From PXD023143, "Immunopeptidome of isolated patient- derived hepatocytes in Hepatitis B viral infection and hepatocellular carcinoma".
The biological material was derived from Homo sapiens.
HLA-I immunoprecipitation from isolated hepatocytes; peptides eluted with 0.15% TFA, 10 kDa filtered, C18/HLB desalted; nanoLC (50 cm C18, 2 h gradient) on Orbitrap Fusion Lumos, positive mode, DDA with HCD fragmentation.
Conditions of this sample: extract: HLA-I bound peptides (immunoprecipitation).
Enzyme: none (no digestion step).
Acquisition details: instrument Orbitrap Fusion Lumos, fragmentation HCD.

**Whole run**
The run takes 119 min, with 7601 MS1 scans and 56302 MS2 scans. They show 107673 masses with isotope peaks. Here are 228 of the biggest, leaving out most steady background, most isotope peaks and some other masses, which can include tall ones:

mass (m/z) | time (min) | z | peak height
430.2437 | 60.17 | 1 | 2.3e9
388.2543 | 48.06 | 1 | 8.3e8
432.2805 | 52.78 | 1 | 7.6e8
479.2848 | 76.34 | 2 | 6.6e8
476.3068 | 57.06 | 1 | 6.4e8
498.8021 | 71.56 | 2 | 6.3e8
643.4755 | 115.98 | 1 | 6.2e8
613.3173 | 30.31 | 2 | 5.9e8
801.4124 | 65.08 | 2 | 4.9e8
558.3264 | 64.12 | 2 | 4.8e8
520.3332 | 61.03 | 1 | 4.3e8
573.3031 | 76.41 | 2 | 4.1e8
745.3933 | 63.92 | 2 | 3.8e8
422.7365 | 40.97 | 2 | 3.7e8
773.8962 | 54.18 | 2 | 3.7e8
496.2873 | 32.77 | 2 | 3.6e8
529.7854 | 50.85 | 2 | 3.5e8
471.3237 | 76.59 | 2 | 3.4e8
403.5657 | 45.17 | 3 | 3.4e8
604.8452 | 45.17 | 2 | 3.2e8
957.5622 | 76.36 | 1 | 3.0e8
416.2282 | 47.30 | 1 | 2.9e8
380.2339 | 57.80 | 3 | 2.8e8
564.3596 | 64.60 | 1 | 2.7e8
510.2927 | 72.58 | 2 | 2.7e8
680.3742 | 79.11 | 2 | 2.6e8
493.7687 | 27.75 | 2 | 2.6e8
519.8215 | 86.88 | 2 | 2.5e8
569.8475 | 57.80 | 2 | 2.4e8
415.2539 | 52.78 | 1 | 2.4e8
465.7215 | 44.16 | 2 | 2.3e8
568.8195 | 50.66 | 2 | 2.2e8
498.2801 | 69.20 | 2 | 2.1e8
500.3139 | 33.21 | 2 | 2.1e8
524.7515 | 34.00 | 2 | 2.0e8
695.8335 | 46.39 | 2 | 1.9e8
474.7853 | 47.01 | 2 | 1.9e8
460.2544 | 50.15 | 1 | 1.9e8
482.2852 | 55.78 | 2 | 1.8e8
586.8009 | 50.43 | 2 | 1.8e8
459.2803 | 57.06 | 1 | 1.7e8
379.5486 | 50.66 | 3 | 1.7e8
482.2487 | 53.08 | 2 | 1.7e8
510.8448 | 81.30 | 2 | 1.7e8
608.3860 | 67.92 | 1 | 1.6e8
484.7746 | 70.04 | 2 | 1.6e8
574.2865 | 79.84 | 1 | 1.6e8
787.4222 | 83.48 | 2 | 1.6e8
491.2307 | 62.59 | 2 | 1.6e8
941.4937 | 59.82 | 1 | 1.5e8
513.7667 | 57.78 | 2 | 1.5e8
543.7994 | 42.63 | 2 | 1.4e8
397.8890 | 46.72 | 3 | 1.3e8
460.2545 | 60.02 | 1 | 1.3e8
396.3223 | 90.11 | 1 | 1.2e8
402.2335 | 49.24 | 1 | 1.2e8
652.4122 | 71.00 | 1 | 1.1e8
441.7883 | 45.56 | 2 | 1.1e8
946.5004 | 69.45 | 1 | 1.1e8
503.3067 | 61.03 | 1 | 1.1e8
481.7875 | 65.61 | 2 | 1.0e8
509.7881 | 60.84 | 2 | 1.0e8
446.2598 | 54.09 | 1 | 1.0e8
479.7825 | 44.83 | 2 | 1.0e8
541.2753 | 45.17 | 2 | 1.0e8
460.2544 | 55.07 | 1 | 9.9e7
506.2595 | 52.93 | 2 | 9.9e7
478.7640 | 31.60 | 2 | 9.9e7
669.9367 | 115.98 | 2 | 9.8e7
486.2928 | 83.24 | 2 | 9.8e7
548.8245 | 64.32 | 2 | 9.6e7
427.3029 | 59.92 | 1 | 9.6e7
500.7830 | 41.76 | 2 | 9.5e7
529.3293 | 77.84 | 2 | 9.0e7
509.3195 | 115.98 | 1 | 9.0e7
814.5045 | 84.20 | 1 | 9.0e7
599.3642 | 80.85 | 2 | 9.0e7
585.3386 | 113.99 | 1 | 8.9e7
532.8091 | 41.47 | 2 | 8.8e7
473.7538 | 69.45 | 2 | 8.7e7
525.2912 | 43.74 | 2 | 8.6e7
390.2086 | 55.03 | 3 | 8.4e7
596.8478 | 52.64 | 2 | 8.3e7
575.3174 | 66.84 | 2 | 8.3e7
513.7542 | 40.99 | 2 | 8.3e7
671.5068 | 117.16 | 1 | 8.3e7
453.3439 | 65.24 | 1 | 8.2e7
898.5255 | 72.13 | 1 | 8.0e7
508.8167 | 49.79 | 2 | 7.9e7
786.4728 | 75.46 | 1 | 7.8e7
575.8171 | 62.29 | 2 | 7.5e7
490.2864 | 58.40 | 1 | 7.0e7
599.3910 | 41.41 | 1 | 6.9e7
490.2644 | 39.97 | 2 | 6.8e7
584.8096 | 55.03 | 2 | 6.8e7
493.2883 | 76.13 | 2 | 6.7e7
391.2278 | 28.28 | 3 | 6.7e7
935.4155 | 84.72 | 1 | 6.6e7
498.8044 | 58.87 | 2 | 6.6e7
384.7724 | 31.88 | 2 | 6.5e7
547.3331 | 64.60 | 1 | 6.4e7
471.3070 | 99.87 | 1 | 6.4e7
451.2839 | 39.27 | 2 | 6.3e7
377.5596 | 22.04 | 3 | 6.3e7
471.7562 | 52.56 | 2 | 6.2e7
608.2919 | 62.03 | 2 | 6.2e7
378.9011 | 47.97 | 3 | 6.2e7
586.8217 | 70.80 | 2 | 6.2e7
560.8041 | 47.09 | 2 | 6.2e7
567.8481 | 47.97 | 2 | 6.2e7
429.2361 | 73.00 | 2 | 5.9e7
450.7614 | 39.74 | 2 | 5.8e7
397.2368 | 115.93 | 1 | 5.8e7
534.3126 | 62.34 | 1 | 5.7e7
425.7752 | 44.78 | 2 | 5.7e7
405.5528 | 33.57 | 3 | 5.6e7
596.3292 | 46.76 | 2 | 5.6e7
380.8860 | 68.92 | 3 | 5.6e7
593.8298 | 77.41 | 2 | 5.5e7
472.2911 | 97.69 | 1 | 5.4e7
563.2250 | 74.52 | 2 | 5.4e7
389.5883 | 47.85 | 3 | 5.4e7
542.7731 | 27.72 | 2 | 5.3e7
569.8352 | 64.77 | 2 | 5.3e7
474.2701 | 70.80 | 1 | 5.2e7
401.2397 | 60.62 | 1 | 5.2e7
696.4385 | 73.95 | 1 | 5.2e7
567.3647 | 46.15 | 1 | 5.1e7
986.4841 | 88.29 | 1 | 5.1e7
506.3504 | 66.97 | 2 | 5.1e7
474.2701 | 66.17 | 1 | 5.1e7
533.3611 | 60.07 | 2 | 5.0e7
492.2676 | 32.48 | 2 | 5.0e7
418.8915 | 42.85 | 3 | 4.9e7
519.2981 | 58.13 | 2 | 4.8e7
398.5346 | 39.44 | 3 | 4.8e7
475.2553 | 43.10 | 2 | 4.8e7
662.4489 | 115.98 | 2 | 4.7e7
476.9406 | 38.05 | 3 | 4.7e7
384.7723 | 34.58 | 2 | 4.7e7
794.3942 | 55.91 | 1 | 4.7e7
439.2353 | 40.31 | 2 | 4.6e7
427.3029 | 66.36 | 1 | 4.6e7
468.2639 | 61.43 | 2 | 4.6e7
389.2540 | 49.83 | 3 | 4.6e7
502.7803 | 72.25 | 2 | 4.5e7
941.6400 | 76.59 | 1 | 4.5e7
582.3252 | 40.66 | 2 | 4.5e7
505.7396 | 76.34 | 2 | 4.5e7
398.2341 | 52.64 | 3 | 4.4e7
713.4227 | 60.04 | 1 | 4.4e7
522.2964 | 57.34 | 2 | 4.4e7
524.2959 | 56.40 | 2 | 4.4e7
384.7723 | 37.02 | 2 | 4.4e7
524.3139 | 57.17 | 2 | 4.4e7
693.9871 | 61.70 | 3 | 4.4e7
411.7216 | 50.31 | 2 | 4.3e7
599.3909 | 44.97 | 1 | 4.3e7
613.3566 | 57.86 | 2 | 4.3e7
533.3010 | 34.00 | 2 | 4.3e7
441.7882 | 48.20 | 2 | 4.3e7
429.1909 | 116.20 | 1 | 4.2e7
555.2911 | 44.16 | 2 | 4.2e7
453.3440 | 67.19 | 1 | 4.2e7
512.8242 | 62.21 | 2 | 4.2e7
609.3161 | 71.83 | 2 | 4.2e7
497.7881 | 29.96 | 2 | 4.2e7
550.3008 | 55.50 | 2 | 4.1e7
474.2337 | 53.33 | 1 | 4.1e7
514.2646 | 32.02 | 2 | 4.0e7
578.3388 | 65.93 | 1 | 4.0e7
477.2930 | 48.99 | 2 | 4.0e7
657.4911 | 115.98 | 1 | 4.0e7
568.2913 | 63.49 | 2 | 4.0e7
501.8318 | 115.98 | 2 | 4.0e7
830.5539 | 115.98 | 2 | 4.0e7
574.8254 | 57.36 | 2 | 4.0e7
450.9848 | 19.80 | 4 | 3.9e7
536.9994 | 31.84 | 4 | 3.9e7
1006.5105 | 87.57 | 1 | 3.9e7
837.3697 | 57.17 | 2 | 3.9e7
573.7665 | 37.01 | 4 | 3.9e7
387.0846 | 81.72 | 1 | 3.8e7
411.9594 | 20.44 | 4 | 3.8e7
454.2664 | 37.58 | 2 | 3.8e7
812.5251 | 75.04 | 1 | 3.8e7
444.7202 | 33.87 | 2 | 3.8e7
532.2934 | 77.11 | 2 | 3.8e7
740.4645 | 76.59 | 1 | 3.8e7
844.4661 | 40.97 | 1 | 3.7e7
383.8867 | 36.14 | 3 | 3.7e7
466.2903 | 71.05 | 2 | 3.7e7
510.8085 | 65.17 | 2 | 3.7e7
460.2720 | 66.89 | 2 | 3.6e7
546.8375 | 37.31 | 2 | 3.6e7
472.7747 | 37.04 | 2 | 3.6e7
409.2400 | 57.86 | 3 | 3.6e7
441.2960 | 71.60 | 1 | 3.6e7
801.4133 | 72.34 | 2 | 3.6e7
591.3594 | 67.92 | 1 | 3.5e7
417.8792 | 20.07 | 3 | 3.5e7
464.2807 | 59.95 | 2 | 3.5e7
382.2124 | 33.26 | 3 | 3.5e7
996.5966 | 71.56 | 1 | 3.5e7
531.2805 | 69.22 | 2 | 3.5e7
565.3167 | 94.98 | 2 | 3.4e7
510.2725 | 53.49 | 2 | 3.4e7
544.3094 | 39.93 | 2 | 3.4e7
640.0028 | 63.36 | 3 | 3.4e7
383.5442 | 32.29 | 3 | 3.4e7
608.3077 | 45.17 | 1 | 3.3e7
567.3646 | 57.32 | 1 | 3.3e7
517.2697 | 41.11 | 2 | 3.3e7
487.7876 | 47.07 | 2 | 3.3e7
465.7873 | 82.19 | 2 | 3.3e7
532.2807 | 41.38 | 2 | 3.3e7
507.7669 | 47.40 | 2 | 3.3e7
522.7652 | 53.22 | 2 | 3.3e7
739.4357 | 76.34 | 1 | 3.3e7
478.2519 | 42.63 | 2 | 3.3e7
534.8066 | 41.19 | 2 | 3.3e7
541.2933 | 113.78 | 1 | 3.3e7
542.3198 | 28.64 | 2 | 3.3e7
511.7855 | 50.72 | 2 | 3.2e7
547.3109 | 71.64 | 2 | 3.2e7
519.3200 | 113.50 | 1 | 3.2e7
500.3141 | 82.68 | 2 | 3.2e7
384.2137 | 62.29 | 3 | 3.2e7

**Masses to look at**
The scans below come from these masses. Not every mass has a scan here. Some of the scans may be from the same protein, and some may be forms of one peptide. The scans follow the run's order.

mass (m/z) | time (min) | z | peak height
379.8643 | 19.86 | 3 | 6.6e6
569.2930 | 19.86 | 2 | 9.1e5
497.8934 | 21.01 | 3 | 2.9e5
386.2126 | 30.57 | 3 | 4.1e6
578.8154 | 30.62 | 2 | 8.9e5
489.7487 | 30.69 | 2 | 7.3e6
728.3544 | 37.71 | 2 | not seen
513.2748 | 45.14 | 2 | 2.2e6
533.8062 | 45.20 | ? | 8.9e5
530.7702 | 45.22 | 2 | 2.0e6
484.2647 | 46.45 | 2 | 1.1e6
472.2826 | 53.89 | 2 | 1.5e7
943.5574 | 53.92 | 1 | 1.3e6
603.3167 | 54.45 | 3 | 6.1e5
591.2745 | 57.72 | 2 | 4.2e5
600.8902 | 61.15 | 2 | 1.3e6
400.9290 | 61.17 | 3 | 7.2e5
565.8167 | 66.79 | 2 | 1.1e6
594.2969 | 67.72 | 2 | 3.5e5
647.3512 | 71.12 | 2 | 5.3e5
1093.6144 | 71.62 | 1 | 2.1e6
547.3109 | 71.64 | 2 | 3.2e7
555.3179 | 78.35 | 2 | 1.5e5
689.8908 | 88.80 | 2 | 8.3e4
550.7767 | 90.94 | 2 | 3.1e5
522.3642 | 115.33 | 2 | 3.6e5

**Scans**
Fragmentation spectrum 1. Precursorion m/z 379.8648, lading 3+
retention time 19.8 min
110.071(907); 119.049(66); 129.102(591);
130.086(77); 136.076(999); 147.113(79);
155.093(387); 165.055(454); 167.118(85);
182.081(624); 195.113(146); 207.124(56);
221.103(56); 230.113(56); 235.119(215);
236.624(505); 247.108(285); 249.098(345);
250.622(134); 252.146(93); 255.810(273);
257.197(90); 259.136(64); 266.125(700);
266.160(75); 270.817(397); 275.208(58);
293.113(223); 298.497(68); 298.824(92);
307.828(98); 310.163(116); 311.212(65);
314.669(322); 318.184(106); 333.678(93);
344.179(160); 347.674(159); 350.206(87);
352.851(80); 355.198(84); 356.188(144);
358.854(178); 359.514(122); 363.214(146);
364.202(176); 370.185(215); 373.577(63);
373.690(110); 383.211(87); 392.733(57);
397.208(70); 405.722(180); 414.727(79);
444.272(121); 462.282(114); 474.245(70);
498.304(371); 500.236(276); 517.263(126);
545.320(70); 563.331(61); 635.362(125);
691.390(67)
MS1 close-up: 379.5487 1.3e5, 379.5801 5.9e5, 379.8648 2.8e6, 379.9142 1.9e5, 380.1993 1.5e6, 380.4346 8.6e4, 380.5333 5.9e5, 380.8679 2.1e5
Possible identities:
1. HQPHKVTQY | 0.99
Protein: Large ribosomal subunit protein eL42 (RPL36A, P83881) (or a close relative)
Peak labels: 182.081 (y1), 266.125 (b2), 500.236 (b4), 250.622 (b4^2), 314.669 (b5^2), 364.202 (b6^2), 414.727 (b7^2), 293.113 (y2-NH3), 249.098 (b2-NH3), 355.198 (b6-H2O^2), 405.722 (b7-H2O^2), 207.124 (internal PH-CO), 230.113 (internal TQ), 235.119 (internal PH), 266.160 (internal HK), 363.214 (internal PHK), 462.282 (internal PHKV), 563.331 (internal PHKVT), 691.390 (internal PHKVTQ), 110.071 (H immonium), 136.076 (Y immonium)

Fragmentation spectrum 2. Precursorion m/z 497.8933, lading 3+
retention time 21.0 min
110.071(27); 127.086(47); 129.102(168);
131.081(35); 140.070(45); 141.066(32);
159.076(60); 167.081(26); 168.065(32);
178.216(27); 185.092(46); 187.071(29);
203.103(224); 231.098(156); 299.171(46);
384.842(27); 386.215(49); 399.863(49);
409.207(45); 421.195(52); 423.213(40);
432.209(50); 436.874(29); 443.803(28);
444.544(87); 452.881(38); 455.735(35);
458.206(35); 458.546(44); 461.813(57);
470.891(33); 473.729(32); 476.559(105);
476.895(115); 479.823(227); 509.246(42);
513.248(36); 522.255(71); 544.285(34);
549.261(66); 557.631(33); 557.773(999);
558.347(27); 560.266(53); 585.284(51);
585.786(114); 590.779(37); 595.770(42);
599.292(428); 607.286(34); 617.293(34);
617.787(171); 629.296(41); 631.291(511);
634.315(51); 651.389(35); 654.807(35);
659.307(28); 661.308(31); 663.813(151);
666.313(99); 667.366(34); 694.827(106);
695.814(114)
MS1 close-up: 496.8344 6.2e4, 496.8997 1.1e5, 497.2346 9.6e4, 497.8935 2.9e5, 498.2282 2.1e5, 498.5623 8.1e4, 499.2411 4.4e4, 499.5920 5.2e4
Possible identities:
1. TEM[Oxidation]PAERHYRDA | 0.99
Protein: Short-chain specific acyl-CoA dehydrogenase, mitochondrial (ACADS, P16219)
Peak labels: 661.308 (y5), 409.207 (y6^2), 473.729 (y7^2), 509.246 (y8^2), 557.773 (y9^2), 631.291 (y10^2), 421.195 (y10^3), 695.814 (y11^2), 231.098 (b2), 187.071 (y2-H2O), 549.261 (y9-NH3^2), 599.292 (y10-CH4SO^2), 663.813 (y11-CH4SO^2), 203.103 (a2), 476.559 (prec-CH4SO^3), 423.213 (internal ERH), 110.071 (H immonium), 476.895 (prec-CH4SO^3+i)

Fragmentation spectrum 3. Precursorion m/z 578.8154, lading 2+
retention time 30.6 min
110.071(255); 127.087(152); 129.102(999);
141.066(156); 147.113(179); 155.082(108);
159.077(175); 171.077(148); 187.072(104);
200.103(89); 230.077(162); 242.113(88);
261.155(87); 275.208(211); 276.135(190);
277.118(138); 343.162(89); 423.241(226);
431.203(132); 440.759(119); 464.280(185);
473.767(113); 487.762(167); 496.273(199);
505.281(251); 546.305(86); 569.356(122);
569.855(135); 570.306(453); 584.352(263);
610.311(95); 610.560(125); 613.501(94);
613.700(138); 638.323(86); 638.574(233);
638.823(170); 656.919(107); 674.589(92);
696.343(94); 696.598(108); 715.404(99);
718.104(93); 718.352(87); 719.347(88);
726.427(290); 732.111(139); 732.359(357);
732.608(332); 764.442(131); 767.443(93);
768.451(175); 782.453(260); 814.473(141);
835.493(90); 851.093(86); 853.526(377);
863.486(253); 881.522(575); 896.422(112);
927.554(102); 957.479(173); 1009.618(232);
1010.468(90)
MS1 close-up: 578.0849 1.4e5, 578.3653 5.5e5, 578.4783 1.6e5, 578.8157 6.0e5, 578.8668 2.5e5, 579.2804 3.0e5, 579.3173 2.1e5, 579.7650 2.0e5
Possible identities:
1. NDLVRKHQF | 0.99
Protein: Disco-interacting protein 2 homolog B (DIP2B, Q9P265)
Peak labels: 431.203 (y3), 715.404 (y5), 814.473 (y6), 927.554 (y7), 464.280 (y7^2), 230.077 (b2), 343.162 (b3), 726.427 (b6), 863.486 (b7), 496.273 (b8^2), 276.135 (y2-H2O), 277.118 (y2-NH3), 423.241 (b7-H2O^2), 487.762 (b8-NH3^2), 835.493 (a7), 570.306 (prec-NH3^2), 110.071 (H immonium)

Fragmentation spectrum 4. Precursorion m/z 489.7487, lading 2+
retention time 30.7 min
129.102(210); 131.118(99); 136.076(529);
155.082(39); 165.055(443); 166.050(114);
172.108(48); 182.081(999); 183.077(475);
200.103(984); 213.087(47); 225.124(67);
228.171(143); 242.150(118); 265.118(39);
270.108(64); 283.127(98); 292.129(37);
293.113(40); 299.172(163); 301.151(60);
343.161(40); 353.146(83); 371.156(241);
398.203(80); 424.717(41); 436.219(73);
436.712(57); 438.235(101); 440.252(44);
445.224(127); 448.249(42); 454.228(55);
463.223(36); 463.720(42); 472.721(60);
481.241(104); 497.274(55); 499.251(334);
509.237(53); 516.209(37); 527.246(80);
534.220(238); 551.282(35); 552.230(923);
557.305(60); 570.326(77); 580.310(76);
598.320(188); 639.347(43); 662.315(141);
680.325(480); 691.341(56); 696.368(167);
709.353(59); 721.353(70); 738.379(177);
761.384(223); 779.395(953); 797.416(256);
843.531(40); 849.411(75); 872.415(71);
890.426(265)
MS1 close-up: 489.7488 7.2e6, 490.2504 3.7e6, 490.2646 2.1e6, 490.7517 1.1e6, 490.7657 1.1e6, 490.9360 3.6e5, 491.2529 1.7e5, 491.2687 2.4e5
Possible identities:
1. AQVKPDGTY | 0.99
Protein: Peroxisomal acyl-coenzyme A oxidase 1 (ACOX1, Q15067)
Peak labels: 182.081 (y1), 283.127 (y2), 552.230 (y5), 680.325 (y6), 779.395 (y7), 454.228 (y8^2), 200.103 (b2), 299.172 (b3), 639.347 (b6), 696.368 (b7), 797.416 (b8), 265.118 (y2-H2O), 534.220 (y5-H2O), 662.315 (y6-H2O), 761.384 (y7-H2O), 890.426 (y8-NH3), 445.224 (y8-H2O^2), 183.077 (b2-NH3), 172.108 (a2), 213.087 (internal PD), 228.171 (internal VK), 270.108 (internal PDG), 371.156 (internal PDGT), 398.203 (internal KPDG), 440.252 (internal VKPD), 136.076 (Y immonium)

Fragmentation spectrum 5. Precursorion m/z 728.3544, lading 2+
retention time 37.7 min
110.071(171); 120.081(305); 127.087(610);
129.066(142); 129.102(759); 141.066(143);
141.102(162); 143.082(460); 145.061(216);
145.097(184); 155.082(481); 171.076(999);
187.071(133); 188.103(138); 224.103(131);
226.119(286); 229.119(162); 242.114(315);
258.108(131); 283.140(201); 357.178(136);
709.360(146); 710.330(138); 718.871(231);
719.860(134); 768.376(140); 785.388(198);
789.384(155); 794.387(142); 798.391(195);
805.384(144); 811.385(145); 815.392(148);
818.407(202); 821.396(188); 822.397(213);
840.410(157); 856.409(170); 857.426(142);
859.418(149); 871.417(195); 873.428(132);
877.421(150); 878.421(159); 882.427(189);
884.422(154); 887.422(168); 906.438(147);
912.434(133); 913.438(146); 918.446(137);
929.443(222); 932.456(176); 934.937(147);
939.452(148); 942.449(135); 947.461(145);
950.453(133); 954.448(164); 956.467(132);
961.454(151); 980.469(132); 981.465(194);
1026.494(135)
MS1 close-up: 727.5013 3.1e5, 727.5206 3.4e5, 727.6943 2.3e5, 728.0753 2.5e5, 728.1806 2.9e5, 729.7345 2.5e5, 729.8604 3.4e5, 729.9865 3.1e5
Possible identities: not identified

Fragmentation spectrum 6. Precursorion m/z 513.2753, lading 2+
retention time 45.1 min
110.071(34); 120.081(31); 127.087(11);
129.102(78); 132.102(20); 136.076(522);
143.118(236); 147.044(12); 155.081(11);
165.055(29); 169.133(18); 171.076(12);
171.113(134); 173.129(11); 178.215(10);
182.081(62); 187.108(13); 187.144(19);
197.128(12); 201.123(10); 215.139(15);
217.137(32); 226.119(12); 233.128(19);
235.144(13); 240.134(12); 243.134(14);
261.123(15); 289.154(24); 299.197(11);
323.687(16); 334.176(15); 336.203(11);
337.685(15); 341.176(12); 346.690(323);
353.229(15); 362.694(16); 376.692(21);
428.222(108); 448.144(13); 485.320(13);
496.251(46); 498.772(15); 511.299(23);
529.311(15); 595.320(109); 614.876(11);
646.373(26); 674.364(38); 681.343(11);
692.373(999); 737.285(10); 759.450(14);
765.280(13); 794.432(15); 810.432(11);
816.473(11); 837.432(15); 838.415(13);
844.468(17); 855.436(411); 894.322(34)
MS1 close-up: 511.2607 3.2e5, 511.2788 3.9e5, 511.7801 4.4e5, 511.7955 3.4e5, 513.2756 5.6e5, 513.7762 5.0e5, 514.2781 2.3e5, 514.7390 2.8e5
Possible identities:
1. AVYPVRSAY | 0.99
Protein: Myelin-associated neurite-outgrowth inhibitor (FAM168B, A1KXE4)
Peak labels: 182.081 (y1), 496.251 (y4), 595.320 (y5), 692.373 (y6), 346.690 (y6^2), 855.436 (y7), 428.222 (y7^2), 171.113 (b2), 334.176 (b3), 844.468 (b8), 674.364 (y6-H2O), 337.685 (y6-H2O^2), 837.432 (y7-H2O), 838.415 (y7-NH3), 143.118 (a2), 816.473 (a8), 169.133 (internal PV-CO), 197.128 (internal PV), 233.128 (internal YP-CO), 261.123 (internal YP), 353.229 (internal PVR), 511.299 (internal PVRSA), 136.076 (Y immonium)

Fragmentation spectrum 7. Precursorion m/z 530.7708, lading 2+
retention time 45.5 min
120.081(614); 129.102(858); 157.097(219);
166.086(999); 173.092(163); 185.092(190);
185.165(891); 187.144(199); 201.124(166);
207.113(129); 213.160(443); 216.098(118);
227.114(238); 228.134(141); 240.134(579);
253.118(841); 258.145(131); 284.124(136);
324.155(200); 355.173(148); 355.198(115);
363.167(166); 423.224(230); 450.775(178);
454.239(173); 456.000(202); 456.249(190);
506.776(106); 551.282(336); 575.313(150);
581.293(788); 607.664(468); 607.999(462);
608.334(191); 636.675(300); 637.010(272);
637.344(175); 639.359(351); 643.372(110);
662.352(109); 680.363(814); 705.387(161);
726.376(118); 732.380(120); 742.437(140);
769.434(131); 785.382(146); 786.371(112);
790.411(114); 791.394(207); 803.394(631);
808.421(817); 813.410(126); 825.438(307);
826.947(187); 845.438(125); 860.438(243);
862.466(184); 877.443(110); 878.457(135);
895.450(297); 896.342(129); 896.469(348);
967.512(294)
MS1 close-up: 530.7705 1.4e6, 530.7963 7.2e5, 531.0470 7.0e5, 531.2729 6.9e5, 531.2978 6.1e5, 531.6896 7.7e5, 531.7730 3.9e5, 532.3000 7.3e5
Possible identities:
1. KEPPEVQSF | 0.99
Protein: Protein KIBRA (WWC1, Q8IX03)
Peak labels: 166.086 (y1), 253.118 (y2), 803.394 (y7), 258.145 (b2), 355.198 (b3), 581.293 (b5), 680.363 (b6), 808.421 (b7), 895.450 (b8), 363.167 (y3-H2O), 785.382 (y7-H2O), 786.371 (y7-NH3), 240.134 (b2-H2O), 662.352 (b6-H2O), 790.411 (b7-H2O), 791.394 (b7-NH3), 877.443 (b8-H2O), 216.098 (internal QS), 228.134 (internal VQ), 324.155 (internal EPP), 423.224 (internal PPEV), 551.282 (internal PPEVQ), 120.081 (F immonium)

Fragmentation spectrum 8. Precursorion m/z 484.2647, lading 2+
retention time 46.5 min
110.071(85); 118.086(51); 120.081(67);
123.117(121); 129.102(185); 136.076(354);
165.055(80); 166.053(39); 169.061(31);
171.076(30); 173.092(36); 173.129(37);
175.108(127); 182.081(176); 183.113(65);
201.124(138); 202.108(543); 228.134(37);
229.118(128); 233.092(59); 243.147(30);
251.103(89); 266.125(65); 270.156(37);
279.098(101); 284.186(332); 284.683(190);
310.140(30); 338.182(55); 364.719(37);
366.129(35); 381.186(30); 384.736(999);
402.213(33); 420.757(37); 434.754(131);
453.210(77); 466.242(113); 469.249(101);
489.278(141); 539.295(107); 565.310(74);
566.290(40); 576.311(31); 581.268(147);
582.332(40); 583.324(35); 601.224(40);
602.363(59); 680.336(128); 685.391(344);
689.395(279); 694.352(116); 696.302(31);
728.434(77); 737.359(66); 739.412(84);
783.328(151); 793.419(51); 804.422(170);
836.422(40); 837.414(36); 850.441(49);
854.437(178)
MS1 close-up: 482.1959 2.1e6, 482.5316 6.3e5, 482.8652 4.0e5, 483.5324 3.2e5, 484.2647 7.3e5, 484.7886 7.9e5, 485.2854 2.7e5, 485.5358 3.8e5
Possible identities:
1. IDSIHQVGV | 0.99
Protein: Disco-interacting protein 2 homolog B (DIP2B, Q9P265) (or a close relative)
Peak labels: 118.086 (y1), 175.108 (y2), 539.295 (y5), 739.412 (y7), 854.437 (y8), 229.118 (b2), 566.290 (b5), 694.352 (b6), 793.419 (b7), 850.441 (b8), 836.422 (y8-H2O), 837.414 (y8-NH3), 201.124 (a2), 110.071 (H immonium)
Likely co-fragmented peptide: YDSLSNRL, 2+, precursor 484.25. Ions: 279.098 (b2), 366.129 (b3), 489.278 (y4), 602.363 (y5), 689.395 (y6), 804.422 (y7)

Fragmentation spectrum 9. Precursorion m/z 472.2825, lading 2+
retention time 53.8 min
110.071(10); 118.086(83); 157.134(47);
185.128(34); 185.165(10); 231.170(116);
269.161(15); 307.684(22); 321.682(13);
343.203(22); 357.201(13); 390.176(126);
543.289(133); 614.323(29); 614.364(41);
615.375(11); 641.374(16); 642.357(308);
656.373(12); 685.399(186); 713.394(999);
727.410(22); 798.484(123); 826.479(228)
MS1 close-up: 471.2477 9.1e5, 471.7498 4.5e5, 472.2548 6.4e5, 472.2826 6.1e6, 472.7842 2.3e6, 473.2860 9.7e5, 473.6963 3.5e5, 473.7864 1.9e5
Possible identities:
1. IRSDAVALV | 0.99
Protein: Peroxisomal acyl-coenzyme A oxidase 1 (ACOX1, Q15067)
Peak labels: 118.086 (y1), 231.170 (y2), 543.289 (b5), 642.357 (b6), 321.682 (b6^2), 713.394 (b7), 357.201 (b7^2), 826.479 (b8), 614.364 (a6), 685.399 (a7), 798.484 (a8), 157.134 (internal AL-CO), 185.128 (internal AL)

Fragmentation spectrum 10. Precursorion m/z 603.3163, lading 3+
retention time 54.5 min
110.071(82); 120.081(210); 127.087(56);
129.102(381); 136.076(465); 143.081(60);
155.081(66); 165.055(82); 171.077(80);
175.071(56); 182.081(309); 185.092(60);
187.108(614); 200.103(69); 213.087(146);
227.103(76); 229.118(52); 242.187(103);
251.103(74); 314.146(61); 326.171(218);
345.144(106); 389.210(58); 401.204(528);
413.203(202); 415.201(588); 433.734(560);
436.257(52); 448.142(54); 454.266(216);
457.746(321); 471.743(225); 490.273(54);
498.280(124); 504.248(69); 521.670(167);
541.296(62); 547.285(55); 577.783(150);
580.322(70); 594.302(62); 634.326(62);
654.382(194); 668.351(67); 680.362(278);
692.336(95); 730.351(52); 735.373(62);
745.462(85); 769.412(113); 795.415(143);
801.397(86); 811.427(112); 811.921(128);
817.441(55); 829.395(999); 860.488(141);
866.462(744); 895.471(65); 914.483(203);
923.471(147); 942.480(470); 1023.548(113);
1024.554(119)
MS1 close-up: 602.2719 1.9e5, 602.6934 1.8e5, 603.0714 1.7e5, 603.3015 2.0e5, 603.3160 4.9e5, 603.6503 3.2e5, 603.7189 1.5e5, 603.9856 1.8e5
Possible identities:
1. SSFVRDHLPDLKPEPA | 0.99
Protein: Peroxisomal sarcosine oxidase (PIPOX, Q9P0Z9)
Peak labels: 187.108 (y2), 413.203 (y4), 541.296 (y5), 654.382 (y6), 769.412 (y7), 866.462 (y8), 433.734 (y8^2), 490.273 (y9^2), 817.441 (y14^2), 175.071 (b2), 692.336 (b6), 829.395 (b7), 415.201 (b7^2), 942.480 (b8), 471.743 (b8^2), 577.783 (b10^2), 634.326 (b11^2), 811.427 (b14^2), 801.397 (a7), 914.483 (a8), 185.092 (internal PD-CO), 213.087 (internal PD), 227.103 (internal PE), 229.118 (internal DL), 242.187 (internal LK), 326.171 (internal LPD), 454.266 (internal PDLK), 680.362 (internal PDLKPE), 110.071 (H immonium), 120.081 (F immonium), 811.921 (b14^2+i)

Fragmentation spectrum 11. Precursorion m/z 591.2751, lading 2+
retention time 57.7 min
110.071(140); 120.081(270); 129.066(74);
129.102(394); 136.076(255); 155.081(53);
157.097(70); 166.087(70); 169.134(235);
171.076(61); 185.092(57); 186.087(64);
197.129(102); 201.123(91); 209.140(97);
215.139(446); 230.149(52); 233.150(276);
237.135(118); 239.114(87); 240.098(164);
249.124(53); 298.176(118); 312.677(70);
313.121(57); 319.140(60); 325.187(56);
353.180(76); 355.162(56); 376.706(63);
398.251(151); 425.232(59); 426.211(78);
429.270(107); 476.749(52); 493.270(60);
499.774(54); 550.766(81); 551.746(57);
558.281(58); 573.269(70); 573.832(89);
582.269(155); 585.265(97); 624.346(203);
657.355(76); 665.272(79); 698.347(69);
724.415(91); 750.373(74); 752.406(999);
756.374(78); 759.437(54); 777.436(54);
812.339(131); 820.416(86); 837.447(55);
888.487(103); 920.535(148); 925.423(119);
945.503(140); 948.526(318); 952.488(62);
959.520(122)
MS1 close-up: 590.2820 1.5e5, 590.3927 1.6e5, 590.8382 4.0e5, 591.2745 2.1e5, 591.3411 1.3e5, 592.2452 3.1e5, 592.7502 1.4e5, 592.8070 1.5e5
Possible identities:
1. QQLFNHTM[Oxidation]F | 0.99
Protein: Myosin-9 (MYH9, P35579) (or a close relative)
Peak labels: 166.087 (y1), 313.121 (y2), 665.272 (y5), 812.339 (y6), 925.423 (y7), 249.124 (y2-CH4SO), 239.114 (b2-H2O), 240.098 (b2-NH3), 353.180 (b3-NH3), 750.373 (b6-H2O), 426.211 (b7-H2O^2), 582.269 (prec-H2O^2), 110.071 (H immonium), 120.081 (F immonium)

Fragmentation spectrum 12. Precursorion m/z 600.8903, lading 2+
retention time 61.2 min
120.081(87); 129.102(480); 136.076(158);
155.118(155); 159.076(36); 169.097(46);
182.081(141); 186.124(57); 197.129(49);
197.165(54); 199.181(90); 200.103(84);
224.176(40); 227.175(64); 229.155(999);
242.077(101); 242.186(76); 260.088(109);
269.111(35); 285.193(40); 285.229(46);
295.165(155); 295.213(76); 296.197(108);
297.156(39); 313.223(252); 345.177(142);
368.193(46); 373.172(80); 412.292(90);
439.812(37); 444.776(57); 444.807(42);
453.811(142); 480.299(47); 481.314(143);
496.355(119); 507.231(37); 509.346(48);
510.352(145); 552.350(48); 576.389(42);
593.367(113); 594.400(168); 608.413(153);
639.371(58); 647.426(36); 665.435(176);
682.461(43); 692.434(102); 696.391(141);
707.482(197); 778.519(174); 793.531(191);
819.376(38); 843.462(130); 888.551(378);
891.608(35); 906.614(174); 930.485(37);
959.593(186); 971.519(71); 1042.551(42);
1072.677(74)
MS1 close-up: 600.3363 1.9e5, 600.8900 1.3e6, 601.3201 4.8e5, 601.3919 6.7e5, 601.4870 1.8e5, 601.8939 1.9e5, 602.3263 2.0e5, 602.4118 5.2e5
Possible identities:
1. KLAPVVGKILY | 0.99
Protein: Peroxisomal sarcosine oxidase (PIPOX, Q9P0Z9)
Peak labels: 182.081 (y1), 295.165 (y2), 593.367 (y5), 692.434 (y6), 888.551 (y8), 959.593 (y9), 480.299 (y9^2), 1072.677 (y10), 242.186 (b2), 313.223 (b3), 509.346 (b5), 608.413 (b6), 665.435 (b7), 793.531 (b8), 906.614 (b9), 453.811 (b9^2), 510.352 (b10^2), 224.176 (b2-H2O), 295.213 (b3-H2O), 296.197 (b3-NH3), 647.426 (b7-H2O), 444.807 (b9-H2O^2), 285.229 (a3), 169.097 (internal AP), 186.124 (internal GK), 197.129 (internal PV), 199.181 (internal IL-CO), 227.175 (internal IL), 285.193 (internal VGK), 412.292 (internal GKIL), 481.314 (internal PVVGK), 594.400 (internal PVVGKI), 136.076 (Y immonium)

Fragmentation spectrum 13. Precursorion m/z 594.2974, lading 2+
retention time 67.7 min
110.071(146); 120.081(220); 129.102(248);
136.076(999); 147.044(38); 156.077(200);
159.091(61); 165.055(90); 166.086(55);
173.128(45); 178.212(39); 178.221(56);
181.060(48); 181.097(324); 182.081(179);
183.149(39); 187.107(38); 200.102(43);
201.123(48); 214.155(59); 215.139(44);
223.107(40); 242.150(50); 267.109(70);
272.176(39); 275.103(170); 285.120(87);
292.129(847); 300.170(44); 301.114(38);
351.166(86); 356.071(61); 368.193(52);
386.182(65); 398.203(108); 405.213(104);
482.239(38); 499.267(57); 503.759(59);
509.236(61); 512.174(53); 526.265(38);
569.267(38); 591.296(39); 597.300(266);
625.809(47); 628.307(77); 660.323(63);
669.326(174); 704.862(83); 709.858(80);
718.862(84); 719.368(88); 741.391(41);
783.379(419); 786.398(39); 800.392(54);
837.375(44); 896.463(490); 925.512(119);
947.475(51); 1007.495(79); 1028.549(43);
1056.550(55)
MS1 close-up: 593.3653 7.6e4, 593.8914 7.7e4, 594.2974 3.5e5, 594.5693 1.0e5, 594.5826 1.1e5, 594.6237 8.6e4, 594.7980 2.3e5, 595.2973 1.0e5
Possible identities:
1. YQIWAQLEH | 0.99
Protein: Peroxisomal sarcosine oxidase (PIPOX, Q9P0Z9)
Peak labels: 156.077 (y1), 285.120 (y2), 398.203 (y3), 526.265 (y4), 597.300 (y5), 783.379 (y6), 896.463 (y7), 292.129 (b2), 405.213 (b3), 591.296 (b4), 267.109 (y2-H2O), 509.236 (y4-NH3), 1007.495 (y8-NH3), 503.759 (y8-H2O^2), 275.103 (b2-NH3), 200.102 (internal AQ), 214.155 (internal QI-CO), 242.150 (internal QI), 272.176 (internal IW-CO), 300.170 (internal IW), 386.182 (internal WAQ), 499.267 (internal QIWA), 110.071 (H immonium), 136.076 (Y immonium), 159.091 (W immonium)

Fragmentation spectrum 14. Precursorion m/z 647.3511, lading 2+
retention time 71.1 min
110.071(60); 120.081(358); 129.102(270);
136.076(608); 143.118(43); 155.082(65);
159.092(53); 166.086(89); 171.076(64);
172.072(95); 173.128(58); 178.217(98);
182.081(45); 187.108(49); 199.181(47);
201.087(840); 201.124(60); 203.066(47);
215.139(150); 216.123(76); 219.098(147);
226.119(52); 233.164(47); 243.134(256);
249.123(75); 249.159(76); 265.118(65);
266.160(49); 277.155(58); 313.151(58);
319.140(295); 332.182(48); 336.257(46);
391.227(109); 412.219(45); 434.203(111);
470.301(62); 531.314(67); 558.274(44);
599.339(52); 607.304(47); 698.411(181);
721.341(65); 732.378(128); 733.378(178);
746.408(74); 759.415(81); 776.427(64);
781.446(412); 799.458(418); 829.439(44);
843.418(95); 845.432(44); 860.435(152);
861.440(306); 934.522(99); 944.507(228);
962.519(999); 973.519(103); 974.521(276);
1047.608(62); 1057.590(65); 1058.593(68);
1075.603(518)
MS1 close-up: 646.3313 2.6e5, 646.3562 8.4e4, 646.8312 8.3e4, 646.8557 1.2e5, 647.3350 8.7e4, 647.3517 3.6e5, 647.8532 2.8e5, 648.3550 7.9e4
Possible identities:
1. KLLDEVTYLEA | 0.99
Protein: Cytochrome P450 2J2 (CYP2J2, P51589)
Peak labels: 219.098 (y2), 332.182 (y3), 470.301 (b4), 599.339 (b5), 698.411 (b6), 799.458 (b7), 962.519 (b8), 1075.603 (b9), 201.087 (y2-H2O), 781.446 (b7-H2O), 391.227 (b7-H2O^2), 944.507 (b8-H2O), 1057.590 (b9-H2O), 934.522 (a8), 1047.608 (a9), 173.128 (internal VT-CO), 201.124 (internal VT), 215.139 (internal LE-CO), 243.134 (internal LE), 249.159 (internal YL-CO), 265.118 (internal TY), 277.155 (internal YL), 136.076 (Y immonium), 1058.593 (b9-H2O+i)

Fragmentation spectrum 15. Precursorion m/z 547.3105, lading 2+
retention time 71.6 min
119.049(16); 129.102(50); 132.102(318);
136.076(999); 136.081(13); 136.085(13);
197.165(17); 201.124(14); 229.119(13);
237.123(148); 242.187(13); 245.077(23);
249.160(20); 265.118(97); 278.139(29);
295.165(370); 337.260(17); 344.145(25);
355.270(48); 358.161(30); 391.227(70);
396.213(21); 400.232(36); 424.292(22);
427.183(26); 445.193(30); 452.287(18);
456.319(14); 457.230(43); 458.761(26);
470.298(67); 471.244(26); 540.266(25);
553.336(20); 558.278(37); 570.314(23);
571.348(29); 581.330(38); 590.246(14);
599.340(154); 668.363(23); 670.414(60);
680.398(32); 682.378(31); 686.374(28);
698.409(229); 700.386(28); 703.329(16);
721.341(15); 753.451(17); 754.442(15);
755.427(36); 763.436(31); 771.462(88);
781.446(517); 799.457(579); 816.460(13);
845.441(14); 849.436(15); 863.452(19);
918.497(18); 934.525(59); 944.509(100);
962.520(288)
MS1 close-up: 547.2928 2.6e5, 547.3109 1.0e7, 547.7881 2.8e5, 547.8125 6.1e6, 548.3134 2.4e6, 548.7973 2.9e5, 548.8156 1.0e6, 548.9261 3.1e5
Compared with scan 14, the neutral mass is about 200.08 Da lighter. Recurring here: that scan's b4, b5, b6, b7 and b8. Shifted by that mass: that scan's y3 to 132.102 (y1 here).
Possible identities:
1. KLLDEVTYL | 0.99
Protein: Cytochrome P450 2J2 (CYP2J2, P51589)
Peak labels: 132.102 (y1), 295.165 (y2), 396.213 (y3), 242.187 (b2), 355.270 (b3), 470.298 (b4), 599.340 (b5), 698.409 (b6), 799.457 (b7), 400.232 (b7^2), 962.520 (b8), 721.341 (y6-H2O), 337.260 (b3-H2O), 452.287 (b4-H2O), 581.330 (b5-H2O), 680.398 (b6-H2O), 781.446 (b7-H2O), 391.227 (b7-H2O^2), 944.509 (b8-H2O), 571.348 (a5), 670.414 (a6), 771.462 (a7), 934.525 (a8), 201.124 (internal VT), 229.119 (internal LD), 237.123 (internal TY-CO), 245.077 (internal DE), 265.118 (internal TY), 344.145 (internal DEV), 358.161 (internal LDE), 445.193 (internal DEVT), 457.230 (internal LDEV), 471.244 (internal LLDE), 136.076 (Y immonium)

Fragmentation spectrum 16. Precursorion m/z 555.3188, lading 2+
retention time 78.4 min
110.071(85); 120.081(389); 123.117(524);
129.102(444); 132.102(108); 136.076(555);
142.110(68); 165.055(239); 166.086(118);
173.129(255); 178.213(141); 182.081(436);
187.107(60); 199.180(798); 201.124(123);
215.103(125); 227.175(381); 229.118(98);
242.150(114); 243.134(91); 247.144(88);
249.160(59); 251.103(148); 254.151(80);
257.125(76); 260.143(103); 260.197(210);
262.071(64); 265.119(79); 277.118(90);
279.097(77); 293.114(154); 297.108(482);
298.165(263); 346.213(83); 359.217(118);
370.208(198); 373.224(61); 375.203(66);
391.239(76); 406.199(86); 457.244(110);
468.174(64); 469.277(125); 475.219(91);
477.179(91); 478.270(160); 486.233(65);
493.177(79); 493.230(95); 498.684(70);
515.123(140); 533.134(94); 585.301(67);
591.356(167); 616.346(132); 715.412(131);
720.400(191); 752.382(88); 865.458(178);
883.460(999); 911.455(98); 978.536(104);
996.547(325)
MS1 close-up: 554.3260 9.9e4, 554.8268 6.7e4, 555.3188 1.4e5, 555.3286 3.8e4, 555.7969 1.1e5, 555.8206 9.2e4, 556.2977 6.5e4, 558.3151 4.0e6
Possible identities:
1. ILYELSMKL | 0.99
Protein: Peroxisomal sarcosine oxidase (PIPOX, Q9P0Z9)
Peak labels: 132.102 (y1), 260.197 (y2), 391.239 (y3), 478.270 (y4), 591.356 (y5), 720.400 (y6), 883.460 (y7), 996.547 (y8), 227.175 (b2), 978.536 (b8), 865.458 (y7-H2O), 199.180 (a2), 406.199 (internal LYE), 493.230 (internal YELS), 136.076 (Y immonium)

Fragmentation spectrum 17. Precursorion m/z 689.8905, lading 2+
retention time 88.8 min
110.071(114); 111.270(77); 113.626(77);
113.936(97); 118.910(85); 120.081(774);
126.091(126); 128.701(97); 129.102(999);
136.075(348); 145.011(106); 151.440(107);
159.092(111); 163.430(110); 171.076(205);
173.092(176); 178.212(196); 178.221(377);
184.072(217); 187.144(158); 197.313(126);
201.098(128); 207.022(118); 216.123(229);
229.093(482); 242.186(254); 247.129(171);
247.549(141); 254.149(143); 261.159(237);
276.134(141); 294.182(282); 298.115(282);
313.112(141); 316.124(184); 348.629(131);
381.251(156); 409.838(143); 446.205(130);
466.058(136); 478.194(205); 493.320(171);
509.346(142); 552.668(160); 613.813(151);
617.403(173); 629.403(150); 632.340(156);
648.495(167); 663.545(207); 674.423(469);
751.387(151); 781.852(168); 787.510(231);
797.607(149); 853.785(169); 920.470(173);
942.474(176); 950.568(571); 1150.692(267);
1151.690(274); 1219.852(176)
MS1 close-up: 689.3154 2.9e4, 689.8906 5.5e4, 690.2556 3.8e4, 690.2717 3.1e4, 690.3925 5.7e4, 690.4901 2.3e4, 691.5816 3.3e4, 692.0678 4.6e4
Possible identities:
1. NNSLYLGPILKF | 0.99
Protein: Short-chain specific acyl-CoA dehydrogenase, mitochondrial (ACADS, P16219)
Peak labels: 294.182 (y2), 617.403 (y5), 674.423 (y6), 787.510 (y7), 950.568 (y8), 1150.692 (y10), 229.093 (b2), 316.124 (b3), 298.115 (b3-H2O), 201.098 (a2), 381.251 (internal LGPI), 120.081 (F immonium), 136.075 (Y immonium), 1151.690 (y10+i)

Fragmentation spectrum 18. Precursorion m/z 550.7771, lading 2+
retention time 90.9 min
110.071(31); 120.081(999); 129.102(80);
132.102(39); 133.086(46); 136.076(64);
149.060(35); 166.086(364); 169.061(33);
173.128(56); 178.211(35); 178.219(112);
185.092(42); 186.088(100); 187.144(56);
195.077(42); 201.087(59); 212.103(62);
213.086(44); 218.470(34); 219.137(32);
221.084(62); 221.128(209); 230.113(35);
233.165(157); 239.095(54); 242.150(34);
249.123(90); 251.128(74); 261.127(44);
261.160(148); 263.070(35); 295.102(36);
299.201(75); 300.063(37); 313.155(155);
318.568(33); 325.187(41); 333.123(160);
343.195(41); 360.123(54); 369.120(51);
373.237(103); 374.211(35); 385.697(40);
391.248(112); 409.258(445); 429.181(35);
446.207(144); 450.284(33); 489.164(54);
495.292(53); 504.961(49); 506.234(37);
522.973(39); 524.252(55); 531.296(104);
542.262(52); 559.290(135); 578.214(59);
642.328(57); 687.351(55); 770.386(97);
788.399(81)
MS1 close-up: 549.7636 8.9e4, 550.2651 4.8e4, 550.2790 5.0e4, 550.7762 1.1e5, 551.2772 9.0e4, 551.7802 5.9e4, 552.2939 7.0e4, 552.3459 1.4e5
Possible identities:
1. GQM[Oxidation]LLQTFF | 0.99
Protein: Caspase-4 (CASP4, P49662)
Peak labels: 166.086 (y1), 313.155 (y2), 542.262 (y4), 186.088 (b2), 333.123 (b3), 446.207 (b4), 559.290 (b5), 687.351 (b6), 788.399 (b7), 524.252 (y4-H2O), 169.061 (b2-NH3), 429.181 (b4-NH3), 495.292 (b5-CH4SO), 770.386 (b7-H2O), 531.296 (a5), 212.103 (internal QT-H2O), 221.128 (internal TF-CO), 230.113 (internal QT), 242.150 (internal LQ), 249.123 (internal TF), 261.127 (internal M[Oxidation]L), 325.187 (internal LQT-H2O), 343.195 (internal LQT), 374.211 (internal M[Oxidation]LL), 120.081 (F immonium)

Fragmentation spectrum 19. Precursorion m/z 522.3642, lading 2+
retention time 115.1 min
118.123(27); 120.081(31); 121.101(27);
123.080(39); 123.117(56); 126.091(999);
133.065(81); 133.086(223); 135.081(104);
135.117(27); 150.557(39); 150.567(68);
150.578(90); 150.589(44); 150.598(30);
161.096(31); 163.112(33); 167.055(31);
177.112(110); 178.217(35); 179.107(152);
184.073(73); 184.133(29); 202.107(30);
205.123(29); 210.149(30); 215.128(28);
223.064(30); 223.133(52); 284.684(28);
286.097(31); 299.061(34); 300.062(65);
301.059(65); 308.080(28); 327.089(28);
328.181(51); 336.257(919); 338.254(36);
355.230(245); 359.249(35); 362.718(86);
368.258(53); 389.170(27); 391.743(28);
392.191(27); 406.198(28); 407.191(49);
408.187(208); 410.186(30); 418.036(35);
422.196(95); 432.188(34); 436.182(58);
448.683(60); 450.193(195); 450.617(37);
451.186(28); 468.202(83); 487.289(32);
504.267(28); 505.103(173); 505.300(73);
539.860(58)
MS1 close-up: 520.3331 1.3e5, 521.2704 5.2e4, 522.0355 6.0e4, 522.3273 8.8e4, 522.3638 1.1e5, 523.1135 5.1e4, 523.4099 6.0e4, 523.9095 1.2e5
Possible identities: no peptide assigned

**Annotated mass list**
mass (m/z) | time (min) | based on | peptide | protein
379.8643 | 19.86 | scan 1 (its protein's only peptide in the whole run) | HQPHKVTQY | RPL36A (or a close relative) (rests on one peptide)
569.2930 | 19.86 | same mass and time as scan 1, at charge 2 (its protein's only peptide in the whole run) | HQPHKVTQY | RPL36A (or a close relative) (rests on one peptide)
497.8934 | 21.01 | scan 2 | TEM[Oxidation]PAERHYRDA | ACADS
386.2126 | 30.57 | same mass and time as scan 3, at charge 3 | NDLVRKHQF | DIP2B
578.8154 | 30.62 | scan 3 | NDLVRKHQF | DIP2B
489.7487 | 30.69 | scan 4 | AQVKPDGTY | ACOX1
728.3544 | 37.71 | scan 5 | unassigned | -
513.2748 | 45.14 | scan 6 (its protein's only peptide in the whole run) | AVYPVRSAY | FAM168B (rests on one peptide)
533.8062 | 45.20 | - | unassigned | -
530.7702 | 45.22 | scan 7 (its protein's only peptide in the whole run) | KEPPEVQSF | WWC1 (rests on one peptide)
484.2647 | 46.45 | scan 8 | IDSIHQVGV | DIP2B (or a close relative)
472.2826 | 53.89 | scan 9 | IRSDAVALV | ACOX1
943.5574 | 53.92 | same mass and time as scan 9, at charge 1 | IRSDAVALV | ACOX1
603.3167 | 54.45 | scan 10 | SSFVRDHLPDLKPEPA | PIPOX
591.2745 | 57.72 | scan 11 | QQLFNHTM[Oxidation]F | MYH9 (or a close relative)
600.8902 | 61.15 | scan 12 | KLAPVVGKILY | PIPOX
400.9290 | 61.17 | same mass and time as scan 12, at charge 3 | KLAPVVGKILY | PIPOX
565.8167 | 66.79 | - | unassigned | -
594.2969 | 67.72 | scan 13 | YQIWAQLEH | PIPOX
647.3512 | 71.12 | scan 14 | KLLDEVTYLEA | CYP2J2
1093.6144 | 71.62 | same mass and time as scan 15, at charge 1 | KLLDEVTYL | CYP2J2
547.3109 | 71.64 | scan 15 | KLLDEVTYL | CYP2J2
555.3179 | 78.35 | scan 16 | ILYELSMKL | PIPOX
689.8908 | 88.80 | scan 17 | NNSLYLGPILKF | ACADS
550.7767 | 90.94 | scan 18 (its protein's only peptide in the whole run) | GQM[Oxidation]LLQTFF | CASP4 (rests on one peptide)
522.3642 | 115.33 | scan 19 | unassigned | -

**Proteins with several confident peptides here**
- Scans 2 and 17: 2 peptides of Short-chain specific acyl-CoA dehydrogenase, mitochondrial (ACADS, P16219). These scans cover residues 119-130 and 374-385 of its 412 residues.
- Scans 3 and 8: 2 peptides of Disco-interacting protein 2 homolog B (DIP2B, Q9P265). These scans cover residues 885-893 and 982-990 of its 1576 residues. 1 of the peptides could also come from a close relative.
- Scans 4 and 9: 2 peptides of Peroxisomal acyl-coenzyme A oxidase 1 (ACOX1, Q15067). These scans cover residues 257-265 and 599-607 of its 660 residues.
- Scans 10, 12, 13 and 16: 4 peptides of Peroxisomal sarcosine oxidase (PIPOX, Q9P0Z9). These scans cover residues 72-80, 299-314 and 352-368 of its 390 residues.
- Scans 14 and 15: 2 peptides of Cytochrome P450 2J2 (CYP2J2, P51589). These scans cover residues 213-223 of its 502 residues.